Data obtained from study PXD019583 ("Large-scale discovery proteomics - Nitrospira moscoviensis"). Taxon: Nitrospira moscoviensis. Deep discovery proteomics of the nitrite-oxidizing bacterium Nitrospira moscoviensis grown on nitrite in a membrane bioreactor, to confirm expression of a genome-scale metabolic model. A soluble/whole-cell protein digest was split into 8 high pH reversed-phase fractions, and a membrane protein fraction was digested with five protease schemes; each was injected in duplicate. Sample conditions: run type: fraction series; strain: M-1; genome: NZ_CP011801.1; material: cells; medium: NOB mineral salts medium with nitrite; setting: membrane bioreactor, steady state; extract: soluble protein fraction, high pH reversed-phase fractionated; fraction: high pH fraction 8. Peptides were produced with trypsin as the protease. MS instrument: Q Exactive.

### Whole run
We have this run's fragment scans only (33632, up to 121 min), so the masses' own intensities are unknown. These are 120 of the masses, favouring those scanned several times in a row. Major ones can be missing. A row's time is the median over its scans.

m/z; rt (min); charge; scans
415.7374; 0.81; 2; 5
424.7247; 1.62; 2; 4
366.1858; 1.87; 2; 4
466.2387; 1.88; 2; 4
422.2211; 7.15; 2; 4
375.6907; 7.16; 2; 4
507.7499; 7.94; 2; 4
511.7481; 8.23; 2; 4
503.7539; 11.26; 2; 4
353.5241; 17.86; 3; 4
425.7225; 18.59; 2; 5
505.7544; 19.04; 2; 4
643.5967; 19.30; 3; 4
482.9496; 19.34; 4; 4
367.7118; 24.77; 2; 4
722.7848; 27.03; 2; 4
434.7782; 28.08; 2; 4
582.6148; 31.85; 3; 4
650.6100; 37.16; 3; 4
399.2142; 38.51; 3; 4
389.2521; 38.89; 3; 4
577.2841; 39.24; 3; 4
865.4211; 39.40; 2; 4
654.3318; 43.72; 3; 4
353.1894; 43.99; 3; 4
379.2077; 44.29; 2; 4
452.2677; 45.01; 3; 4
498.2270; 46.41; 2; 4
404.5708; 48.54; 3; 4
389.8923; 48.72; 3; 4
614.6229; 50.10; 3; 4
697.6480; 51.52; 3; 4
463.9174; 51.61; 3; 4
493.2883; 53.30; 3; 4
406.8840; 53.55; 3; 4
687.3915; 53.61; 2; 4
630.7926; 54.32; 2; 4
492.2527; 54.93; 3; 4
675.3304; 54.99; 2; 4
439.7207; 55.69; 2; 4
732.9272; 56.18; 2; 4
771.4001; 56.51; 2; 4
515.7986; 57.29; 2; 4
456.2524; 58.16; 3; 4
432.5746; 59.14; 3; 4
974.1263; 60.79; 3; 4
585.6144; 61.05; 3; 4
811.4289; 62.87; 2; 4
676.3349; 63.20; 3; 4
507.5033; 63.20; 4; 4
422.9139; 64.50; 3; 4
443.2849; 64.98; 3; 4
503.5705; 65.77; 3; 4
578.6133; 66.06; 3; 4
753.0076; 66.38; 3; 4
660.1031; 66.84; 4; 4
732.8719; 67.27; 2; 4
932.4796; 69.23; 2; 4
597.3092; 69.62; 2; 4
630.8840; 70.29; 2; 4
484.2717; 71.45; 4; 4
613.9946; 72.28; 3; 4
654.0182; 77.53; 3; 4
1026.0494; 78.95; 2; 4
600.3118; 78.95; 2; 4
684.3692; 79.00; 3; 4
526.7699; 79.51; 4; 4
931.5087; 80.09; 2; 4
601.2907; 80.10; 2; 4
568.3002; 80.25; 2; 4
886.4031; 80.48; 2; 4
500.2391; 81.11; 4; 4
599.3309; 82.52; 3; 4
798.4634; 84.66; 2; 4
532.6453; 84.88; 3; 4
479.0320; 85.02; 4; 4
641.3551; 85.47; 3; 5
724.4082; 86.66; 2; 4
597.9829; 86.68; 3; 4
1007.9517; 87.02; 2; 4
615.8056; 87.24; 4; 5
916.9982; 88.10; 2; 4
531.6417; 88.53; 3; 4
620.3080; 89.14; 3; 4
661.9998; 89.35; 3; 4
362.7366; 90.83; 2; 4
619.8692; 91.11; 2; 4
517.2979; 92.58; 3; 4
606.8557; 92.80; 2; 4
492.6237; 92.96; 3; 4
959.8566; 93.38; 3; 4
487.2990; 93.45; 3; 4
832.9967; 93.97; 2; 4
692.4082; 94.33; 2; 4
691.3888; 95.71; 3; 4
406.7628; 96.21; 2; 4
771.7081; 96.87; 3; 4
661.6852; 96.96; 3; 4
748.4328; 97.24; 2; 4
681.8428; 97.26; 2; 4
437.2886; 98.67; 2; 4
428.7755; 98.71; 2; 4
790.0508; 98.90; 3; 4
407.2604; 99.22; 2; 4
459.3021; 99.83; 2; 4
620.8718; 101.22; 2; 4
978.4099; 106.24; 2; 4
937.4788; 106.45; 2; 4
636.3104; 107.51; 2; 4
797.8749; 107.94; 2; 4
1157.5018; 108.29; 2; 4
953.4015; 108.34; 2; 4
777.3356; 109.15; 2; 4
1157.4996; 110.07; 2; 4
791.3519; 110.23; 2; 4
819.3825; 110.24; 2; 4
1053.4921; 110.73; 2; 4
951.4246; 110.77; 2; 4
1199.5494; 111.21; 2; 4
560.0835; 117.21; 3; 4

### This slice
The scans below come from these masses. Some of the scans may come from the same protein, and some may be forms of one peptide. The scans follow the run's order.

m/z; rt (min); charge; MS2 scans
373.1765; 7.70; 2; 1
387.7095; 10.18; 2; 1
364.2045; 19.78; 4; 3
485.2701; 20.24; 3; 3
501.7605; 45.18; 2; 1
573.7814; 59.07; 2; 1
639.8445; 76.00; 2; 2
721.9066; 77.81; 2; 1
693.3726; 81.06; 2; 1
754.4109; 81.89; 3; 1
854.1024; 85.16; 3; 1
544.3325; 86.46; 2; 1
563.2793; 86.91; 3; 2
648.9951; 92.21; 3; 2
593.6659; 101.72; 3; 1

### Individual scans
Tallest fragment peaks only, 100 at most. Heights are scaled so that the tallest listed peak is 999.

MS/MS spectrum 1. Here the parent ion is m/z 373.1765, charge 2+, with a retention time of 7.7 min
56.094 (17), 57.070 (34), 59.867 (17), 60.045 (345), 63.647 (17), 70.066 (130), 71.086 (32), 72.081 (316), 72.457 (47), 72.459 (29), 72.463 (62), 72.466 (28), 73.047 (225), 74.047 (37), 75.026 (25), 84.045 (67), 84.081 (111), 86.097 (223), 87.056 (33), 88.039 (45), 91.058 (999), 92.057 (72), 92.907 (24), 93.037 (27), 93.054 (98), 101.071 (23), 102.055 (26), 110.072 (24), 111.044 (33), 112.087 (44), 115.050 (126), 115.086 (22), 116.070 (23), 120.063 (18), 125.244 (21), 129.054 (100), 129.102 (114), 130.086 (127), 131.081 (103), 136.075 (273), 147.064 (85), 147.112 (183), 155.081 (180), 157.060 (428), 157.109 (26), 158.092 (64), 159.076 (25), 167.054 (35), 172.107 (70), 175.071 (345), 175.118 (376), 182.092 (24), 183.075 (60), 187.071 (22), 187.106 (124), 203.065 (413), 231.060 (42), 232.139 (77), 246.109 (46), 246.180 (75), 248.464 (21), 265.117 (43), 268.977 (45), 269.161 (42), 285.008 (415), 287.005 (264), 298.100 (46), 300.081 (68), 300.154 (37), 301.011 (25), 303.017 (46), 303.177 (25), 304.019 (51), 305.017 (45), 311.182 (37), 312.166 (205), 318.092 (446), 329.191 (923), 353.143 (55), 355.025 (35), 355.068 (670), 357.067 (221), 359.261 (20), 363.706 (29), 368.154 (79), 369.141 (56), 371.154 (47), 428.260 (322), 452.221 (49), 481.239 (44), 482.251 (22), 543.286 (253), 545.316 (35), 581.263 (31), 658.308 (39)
Peptide: SDDVPGR [firm]
Ion assignments: a1 at 60.045, immonium P at 70.066, immonium V at 72.081, immonium D at 88.039, immonium R-NH3 at 112.087, y1-H2O at 157.109, y1-NH3 at 158.092, a2 at 175.071, y1 at 175.118, b2 at 203.065, y2 at 232.139, b3-H2O at 300.081, y3-H2O at 311.182, y3-NH3 at 312.166, b3 at 318.092, y3 at 329.191, y4 at 428.260, y5 at 543.286, y6 at 658.308

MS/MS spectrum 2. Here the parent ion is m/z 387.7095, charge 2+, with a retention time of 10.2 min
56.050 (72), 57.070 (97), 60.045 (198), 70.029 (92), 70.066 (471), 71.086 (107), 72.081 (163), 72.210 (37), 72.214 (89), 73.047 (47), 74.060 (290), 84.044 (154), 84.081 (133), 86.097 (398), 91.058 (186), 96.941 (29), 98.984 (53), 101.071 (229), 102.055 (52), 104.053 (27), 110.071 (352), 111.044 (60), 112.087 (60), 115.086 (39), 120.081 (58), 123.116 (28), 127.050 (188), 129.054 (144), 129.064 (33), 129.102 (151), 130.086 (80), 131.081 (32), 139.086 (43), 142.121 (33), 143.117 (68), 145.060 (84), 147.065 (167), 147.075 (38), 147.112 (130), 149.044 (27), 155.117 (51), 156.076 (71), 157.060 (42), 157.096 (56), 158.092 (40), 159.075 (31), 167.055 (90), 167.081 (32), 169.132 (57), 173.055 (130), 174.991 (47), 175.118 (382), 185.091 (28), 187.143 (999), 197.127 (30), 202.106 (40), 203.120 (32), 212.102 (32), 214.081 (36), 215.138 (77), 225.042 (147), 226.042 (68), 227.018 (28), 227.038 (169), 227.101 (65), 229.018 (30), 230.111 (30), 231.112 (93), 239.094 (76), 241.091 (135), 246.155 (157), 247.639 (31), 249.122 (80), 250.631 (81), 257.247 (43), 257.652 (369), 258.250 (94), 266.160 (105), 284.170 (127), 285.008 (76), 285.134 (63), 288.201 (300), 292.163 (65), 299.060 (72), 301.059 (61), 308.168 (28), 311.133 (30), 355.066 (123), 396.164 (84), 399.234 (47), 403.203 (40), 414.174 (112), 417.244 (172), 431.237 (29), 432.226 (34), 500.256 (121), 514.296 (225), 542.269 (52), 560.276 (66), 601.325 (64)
Peptide: GATLADAR [tentative]
Ion assignments: immonium T at 74.060, immonium L/I at 86.097, a2 at 101.071, immonium R-NH3 at 112.087, b2 at 129.064, y1-NH3 at 158.092, y1 at 175.118, b3-H2O at 212.102, b3 at 230.111, y2 at 246.155, y4 at 432.226

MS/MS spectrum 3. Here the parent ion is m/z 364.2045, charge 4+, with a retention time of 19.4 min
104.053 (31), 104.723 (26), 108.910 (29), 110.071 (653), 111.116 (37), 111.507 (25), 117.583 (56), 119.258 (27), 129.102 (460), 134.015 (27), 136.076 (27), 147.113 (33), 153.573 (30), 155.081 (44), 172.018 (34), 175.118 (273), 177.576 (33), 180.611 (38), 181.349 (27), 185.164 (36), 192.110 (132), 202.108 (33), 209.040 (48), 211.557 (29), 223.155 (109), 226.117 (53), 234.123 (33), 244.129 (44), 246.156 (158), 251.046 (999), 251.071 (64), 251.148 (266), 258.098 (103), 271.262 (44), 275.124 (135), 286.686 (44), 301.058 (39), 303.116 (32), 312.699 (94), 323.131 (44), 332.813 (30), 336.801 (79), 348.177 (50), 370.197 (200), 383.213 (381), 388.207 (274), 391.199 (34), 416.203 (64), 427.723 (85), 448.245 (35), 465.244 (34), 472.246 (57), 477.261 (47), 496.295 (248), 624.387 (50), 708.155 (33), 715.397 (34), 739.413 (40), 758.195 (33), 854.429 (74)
Peptide: LHHLVDDKIHAR [firm]
Ion assignments: immonium H at 110.071, y1 at 175.118, y3^2 at 192.110, a2 at 223.155, DK internal at 244.129, y2 at 246.156, b2 at 251.148, HH internal at 275.124, y5^2 at 312.699, b3-H2O at 370.197, y3 at 383.213, b3 at 388.207, y7^2 at 427.723, HLVD internal at 465.244, y8^2 at 477.261, y4 at 496.295, y5 at 624.387, b6 at 715.397, y6 at 739.413, y7 at 854.429

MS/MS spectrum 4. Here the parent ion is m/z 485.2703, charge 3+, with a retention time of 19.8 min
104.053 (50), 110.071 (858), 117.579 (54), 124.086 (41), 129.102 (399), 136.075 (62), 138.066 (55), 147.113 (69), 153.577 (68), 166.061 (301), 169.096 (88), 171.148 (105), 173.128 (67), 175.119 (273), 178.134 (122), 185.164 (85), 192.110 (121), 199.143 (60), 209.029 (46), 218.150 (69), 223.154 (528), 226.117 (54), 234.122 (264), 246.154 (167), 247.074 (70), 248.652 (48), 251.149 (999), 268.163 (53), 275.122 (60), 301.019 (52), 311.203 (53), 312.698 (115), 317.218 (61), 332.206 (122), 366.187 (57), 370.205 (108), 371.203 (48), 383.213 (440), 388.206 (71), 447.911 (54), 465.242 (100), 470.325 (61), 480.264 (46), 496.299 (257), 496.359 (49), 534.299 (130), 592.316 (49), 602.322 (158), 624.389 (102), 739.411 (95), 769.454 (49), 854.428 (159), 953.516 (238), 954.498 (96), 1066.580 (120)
Same neutral mass as scan 3, at another charge and at about the same time. The peaks in common include that scan's y2, y3, y3^2, y4, y5, y5^2, y6 and y7.
Peptide: LHHLVDDKIHAR [firm]
Ion assignments: immonium H at 110.071, y1 at 175.119, y3^2 at 192.110, a2 at 223.154, y2 at 246.154, y4^2 at 248.652, b2 at 251.149, HH internal at 275.122, y5^2 at 312.698, y3-NH3 at 366.187, y6^2 at 370.205, y3 at 383.213, b3 at 388.206, HLVD internal at 465.242, y4 at 496.299, y10^2 at 602.322, y5 at 624.389, y6 at 739.411, y7 at 854.428, y8 at 953.516, y9 at 1066.580

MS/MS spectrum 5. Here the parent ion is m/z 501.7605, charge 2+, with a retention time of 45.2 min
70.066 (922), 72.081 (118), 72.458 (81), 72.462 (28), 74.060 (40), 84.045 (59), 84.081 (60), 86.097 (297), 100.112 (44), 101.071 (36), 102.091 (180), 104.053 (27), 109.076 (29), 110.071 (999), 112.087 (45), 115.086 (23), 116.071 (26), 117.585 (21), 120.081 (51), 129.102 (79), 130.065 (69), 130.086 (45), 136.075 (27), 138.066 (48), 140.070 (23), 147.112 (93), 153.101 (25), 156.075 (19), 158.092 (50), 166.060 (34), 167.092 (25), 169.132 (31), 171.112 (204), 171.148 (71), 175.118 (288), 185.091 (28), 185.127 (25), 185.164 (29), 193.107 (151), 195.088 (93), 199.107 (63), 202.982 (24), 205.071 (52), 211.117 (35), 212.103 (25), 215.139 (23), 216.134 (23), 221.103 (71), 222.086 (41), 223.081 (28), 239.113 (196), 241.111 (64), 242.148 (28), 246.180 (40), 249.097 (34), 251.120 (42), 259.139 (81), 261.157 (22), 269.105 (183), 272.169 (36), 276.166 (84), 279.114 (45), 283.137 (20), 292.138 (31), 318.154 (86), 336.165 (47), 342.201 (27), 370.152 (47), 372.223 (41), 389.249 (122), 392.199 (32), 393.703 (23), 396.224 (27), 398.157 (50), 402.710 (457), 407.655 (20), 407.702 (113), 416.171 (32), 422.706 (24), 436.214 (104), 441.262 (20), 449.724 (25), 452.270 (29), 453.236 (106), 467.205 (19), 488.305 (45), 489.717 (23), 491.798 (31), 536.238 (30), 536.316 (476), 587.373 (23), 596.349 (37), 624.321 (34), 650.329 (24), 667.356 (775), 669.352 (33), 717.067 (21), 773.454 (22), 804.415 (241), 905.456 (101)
Peptide: unidentified

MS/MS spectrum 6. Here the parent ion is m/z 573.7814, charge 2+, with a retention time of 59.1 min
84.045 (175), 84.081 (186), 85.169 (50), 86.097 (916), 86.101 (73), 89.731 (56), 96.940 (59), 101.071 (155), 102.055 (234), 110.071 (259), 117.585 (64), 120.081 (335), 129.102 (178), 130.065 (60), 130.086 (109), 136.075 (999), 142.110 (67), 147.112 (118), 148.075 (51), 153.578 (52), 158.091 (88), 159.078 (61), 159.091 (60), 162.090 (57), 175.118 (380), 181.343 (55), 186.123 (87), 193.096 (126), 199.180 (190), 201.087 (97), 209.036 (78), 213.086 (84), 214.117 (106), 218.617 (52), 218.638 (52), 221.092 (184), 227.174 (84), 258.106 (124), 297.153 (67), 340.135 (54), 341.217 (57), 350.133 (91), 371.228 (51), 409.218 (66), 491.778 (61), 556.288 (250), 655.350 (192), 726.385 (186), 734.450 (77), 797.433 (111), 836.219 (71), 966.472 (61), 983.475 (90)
Peptide: YGEAAVFFSR [firm]
Ion assignments: immonium E-H2O at 84.045, immonium E at 102.055, immonium F at 120.081, immonium Y at 136.075, y1-NH3 at 158.091, y1 at 175.118, a2 at 193.096, EA internal at 201.087, b2 at 221.092, GEA internal at 258.106, b3 at 350.133, y3 at 409.218, y4 at 556.288, y5 at 655.350, y6 at 726.385, y7 at 797.433, y9-NH3 at 966.472, y9 at 983.475

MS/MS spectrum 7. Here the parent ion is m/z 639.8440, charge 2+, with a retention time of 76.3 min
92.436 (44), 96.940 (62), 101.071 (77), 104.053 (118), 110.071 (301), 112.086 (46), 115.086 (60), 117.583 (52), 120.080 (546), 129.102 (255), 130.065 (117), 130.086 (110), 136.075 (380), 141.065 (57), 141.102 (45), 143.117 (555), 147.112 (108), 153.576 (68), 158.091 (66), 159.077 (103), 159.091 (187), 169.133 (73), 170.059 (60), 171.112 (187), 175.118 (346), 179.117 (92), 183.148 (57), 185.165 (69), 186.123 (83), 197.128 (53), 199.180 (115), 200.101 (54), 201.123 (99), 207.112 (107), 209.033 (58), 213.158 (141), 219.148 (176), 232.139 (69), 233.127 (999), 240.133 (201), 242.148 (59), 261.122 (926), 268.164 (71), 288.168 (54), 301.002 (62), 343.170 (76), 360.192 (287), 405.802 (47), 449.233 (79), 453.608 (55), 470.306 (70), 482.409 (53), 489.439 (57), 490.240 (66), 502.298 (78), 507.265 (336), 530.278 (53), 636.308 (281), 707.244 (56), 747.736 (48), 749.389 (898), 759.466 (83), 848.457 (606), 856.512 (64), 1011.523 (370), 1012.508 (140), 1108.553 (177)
Peptide: GLPYVLEFNAR [firm]
Ion assignments: immonium R-NH3 at 112.086, immonium F at 120.080, immonium Y at 136.075, a2 at 143.117, y1-NH3 at 158.091, b2 at 171.112, y1 at 175.118, VL-CO internal at 185.165, VL internal at 213.158, PY-CO internal at 233.127, PY internal at 261.122, b3 at 268.164, y3-NH3 at 343.170, PYV internal at 360.192, y4-NH3 at 490.240, y4 at 507.265, y5 at 636.308, y6 at 749.389, y7 at 848.457, y8 at 1011.523

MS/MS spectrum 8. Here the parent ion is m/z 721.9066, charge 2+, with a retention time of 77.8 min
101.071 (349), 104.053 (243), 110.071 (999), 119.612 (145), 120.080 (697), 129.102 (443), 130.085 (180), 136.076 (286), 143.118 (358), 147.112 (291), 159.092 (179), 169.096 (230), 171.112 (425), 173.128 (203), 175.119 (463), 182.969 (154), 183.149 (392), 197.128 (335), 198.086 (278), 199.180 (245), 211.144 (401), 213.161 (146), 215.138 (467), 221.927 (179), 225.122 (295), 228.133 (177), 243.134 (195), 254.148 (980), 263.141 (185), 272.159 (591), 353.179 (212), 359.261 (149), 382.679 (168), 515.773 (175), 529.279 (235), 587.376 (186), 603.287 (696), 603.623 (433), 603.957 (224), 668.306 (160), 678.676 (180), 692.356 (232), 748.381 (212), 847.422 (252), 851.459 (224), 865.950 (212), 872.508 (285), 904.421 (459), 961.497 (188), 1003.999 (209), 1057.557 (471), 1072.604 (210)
Peptide: ELQSLGLDVELVK [firm]
Ion assignments: immonium Q at 101.071, y1-H2O at 129.102, y1-NH3 at 130.085, y1 at 147.112, a2 at 215.138, b2-H2O at 225.122, b2 at 243.134, b3-H2O at 353.179, y3 at 359.261, y5 at 587.376, y8 at 872.508, y10 at 1072.604

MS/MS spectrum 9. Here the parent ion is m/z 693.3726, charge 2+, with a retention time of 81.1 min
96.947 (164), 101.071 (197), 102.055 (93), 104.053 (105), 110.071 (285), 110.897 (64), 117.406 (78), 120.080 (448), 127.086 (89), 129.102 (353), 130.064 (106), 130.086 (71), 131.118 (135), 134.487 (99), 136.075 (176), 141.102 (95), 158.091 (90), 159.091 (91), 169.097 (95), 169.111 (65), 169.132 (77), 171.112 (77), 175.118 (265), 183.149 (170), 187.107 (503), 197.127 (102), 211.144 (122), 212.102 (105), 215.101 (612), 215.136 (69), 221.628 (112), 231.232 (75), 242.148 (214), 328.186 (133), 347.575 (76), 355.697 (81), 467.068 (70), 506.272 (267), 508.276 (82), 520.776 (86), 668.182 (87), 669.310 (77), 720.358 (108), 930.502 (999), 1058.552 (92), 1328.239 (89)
Peptide: DVLQPIVDTMVR [firm]
Ion assignments: immonium Q at 101.071, immonium M at 104.053, y1-NH3 at 158.091, y1 at 175.118, PI-CO internal at 183.149, a2 at 187.107, PI internal at 211.144, b2 at 215.101, LQ internal at 242.148, b3 at 328.186, y4 at 506.272, y9-H2O^2 at 520.776, y6 at 720.358, y8 at 930.502, y9 at 1058.552

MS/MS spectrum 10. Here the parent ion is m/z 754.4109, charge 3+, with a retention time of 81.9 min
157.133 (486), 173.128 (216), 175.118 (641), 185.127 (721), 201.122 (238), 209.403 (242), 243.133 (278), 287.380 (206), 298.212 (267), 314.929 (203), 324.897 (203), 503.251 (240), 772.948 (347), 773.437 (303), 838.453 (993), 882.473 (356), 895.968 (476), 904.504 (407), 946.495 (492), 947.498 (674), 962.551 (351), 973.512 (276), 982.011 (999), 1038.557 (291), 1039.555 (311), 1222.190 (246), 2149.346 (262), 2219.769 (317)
Peptide: LAIATDMGELKRPFAGIMAVR isolated at M+1 [good]
Ion assignments: a2 at 157.133, y1 at 175.118, b2 at 185.127, EL internal at 243.133, b3 at 298.212, y15^2 at 838.453, y16^2 at 895.968, y17^2 at 946.495, y18-NH3^2 at 973.512, y18^2 at 982.011, y19^2 at 1038.557

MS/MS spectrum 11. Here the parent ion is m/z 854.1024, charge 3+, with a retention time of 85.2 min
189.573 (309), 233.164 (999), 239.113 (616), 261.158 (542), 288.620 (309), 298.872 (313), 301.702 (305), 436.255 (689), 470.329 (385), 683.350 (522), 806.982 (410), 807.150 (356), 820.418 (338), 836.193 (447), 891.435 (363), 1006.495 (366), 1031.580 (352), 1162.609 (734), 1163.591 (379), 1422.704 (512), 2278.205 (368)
Peptide: FIAQTPSKFDYVSLAAHYTPFR isolated at M+1 [tentative]
Ion assignments: a2 at 233.164, b2 at 261.158, y5 at 683.350, y6 at 820.418, y7 at 891.435, y10 at 1162.609

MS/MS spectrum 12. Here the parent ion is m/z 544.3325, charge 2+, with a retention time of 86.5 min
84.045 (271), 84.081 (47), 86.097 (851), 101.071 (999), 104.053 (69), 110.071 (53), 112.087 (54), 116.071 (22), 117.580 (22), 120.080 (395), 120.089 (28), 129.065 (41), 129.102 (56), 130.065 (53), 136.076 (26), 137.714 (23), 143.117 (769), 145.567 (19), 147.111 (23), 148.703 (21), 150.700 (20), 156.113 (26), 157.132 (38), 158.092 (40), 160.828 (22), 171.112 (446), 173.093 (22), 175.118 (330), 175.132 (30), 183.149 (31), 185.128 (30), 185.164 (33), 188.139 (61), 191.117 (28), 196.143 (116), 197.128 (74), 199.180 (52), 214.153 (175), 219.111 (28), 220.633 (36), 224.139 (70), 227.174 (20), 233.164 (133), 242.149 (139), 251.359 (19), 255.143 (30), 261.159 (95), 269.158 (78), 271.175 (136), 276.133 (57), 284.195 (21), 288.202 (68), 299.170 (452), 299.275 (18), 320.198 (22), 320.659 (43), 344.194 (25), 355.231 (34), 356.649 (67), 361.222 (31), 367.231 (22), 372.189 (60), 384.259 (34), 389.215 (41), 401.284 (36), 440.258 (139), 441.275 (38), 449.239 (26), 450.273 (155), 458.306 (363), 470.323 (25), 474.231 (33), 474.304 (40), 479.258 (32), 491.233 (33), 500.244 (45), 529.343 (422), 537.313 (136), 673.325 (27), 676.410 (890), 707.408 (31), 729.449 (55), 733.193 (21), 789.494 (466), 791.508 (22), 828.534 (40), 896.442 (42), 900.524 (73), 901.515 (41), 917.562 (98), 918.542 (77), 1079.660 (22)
Peptide: GLQIFAGLLR [firm]
Ion assignments: immonium Q-NH3 at 84.045, immonium L/I at 86.097, immonium Q at 101.071, immonium R-NH3 at 112.087, immonium F at 120.080, AG internal at 129.065, a2 at 143.117, y1-NH3 at 158.092, b2 at 171.112, y1 at 175.118, FA-CO internal at 191.117, LL-CO internal at 199.180, LQ-CO internal at 214.153, FA internal at 219.111, LL internal at 227.174, IF-CO internal at 233.164, LQ internal at 242.149, IF internal at 261.159, a3 at 271.175, FAG internal at 276.133, GLL internal at 284.195, y2 at 288.202, b3 at 299.170, LQI internal at 355.231, y3-NH3 at 384.259, QIF internal at 389.215, y3 at 401.284, y4-NH3 at 441.275, y4 at 458.306, y5 at 529.343, y6 at 676.410, y7 at 789.494, y8-NH3 at 900.524

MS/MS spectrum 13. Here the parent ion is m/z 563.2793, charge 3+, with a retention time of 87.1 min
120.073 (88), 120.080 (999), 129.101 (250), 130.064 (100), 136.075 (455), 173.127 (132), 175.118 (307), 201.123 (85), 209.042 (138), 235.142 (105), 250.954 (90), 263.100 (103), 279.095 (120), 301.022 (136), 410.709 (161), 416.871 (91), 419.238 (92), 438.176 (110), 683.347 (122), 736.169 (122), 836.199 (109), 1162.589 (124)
Peptide: FDYVSLAAHYTPFR isolated at M+1 [good]
Ion assignments: immonium F at 120.080, immonium Y at 136.075, SL-CO internal at 173.127, y1 at 175.118, SL internal at 201.123, b2 at 263.100, DY internal at 279.095, y6^2 at 410.709, y3 at 419.238, y5 at 683.347, y10 at 1162.589

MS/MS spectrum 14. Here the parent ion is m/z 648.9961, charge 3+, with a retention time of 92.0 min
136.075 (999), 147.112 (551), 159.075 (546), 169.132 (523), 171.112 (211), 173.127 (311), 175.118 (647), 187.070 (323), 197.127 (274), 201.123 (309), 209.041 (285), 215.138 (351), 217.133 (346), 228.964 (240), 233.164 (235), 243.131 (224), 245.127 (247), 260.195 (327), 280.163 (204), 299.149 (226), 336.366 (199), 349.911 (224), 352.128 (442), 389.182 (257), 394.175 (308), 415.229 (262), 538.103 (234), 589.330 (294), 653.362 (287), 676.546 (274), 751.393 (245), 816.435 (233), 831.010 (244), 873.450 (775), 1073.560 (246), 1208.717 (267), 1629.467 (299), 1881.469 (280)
Peptide: TGEPFGSPVTVGYMYVLK [good]
Ion assignments: immonium Y at 136.075, y1 at 147.112, b2 at 159.075, y2 at 260.195, GYM internal at 352.128, PFGS internal at 389.182, MYV internal at 394.175, y5 at 653.362, y7 at 873.450, y9 at 1073.560

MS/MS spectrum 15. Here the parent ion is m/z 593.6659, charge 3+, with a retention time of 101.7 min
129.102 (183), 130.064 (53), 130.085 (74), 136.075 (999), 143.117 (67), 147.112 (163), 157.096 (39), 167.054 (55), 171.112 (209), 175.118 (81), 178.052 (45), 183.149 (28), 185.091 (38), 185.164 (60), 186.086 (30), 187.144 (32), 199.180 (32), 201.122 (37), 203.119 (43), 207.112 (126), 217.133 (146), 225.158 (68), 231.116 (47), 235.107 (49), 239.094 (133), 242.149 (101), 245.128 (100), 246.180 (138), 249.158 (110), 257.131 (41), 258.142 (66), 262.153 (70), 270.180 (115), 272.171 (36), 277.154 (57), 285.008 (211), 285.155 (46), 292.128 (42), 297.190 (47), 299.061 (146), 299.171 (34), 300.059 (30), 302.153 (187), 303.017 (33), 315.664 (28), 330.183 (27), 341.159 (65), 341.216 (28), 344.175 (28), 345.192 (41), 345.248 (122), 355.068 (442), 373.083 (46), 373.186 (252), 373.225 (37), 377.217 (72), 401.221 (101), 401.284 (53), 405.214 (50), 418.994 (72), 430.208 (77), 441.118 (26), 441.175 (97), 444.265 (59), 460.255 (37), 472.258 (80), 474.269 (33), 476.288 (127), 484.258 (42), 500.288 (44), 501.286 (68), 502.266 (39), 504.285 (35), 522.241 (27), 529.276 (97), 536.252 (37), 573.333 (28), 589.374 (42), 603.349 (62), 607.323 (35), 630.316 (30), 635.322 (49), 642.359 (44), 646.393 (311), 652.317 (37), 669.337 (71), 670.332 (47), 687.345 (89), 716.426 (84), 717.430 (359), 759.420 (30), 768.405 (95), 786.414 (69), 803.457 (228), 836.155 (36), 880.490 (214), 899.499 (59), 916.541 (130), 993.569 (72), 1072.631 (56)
Peptide: LGSPFQGVLYAGLMVVK [firm]
Ion assignments: y1-H2O at 129.102, y1-NH3 at 130.085, immonium Y at 136.075, a2 at 143.117, y1 at 147.112, b2 at 171.112, AGL internal at 242.149, y2 at 246.180, b3 at 258.142, GVL internal at 270.180, QGV internal at 285.155, YAG internal at 292.128, GLM internal at 302.153, MVV internal at 330.183, y3 at 345.248, PFQ internal at 373.186, GLMV internal at 401.221, LYAG internal at 405.214, PFQG internal at 430.208, a5 at 474.269, y4 at 476.288, b5-H2O at 484.258, b5 at 502.266, PFQGV internal at 529.276, y5 at 589.374, b6 at 630.316, PFQGVL internal at 642.359, y6 at 646.393, b7-H2O at 669.337, b7-NH3 at 670.332, b7 at 687.345, y7 at 717.430, b8-H2O at 768.405, b8 at 786.414, y8 at 880.490, b9 at 899.499, y9 at 993.569

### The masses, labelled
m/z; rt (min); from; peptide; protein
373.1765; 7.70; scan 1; SDDVPGR; rpoB
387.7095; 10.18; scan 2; GATLADAR (uncertain); purD, if the peptide is right
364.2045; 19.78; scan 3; LHHLVDDKIHAR; rpoB
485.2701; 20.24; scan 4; LHHLVDDKIHAR; rpoB
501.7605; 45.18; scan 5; not assigned; -
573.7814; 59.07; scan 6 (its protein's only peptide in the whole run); YGEAAVFFSR; VTT domain-containing protein (A0A0K2GIY3) (rests on one peptide)
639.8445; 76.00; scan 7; GLPYVLEFNAR; purD
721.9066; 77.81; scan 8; ELQSLGLDVELVK; rpoB
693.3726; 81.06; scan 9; DVLQPIVDTMVR; purD
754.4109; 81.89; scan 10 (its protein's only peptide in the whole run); LAIATDMGELKRPFAGIMAVR isolated at M+1; Putative Methyltransferase type 11 (A0A0K2GGM5) (rests on one peptide)
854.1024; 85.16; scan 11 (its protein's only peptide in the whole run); FIAQTPSKFDYVSLAAHYTPFR isolated at M+1 (uncertain); Putative Methyltransferase type 11 (A0A0K2GGM5), if the peptide is right (rests on one peptide)
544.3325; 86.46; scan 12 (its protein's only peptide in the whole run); GLQIFAGLLR; Putative Peptidase M16 (A0A0K2GJE6) (rests on one peptide)
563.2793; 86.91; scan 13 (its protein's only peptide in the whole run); FDYVSLAAHYTPFR isolated at M+1; Putative Methyltransferase type 11 (A0A0K2GGM5) (rests on one peptide)
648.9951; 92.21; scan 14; TGEPFGSPVTVGYMYVLK; rpoB
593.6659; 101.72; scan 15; LGSPFQGVLYAGLMVVK; purD

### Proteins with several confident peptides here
- Scans 1, 3, 4, 8 and 14: 4 peptides of DNA-directed RNA polymerase subunit beta (rpoB, A0A0K2GAJ6). These scans cover residues 1191-1220, 1269-1275 and 1303-1315 of its 1318 residues.
- Scans 7, 9 and 15: 3 peptides of Phosphoribosylamine--glycine ligase (purD, A0A0K2GC88). These scans cover residues 248-287 of its 424 residues. Scan 2 may belong here too.
- Scans 10 and 13: 2 peptides of Putative Methyltransferase type 11 (NITMOv2_3380, A0A0K2GGM5). These scans cover residues 71-91 and 144-157 of its 259 residues. Scan 11 may belong here too.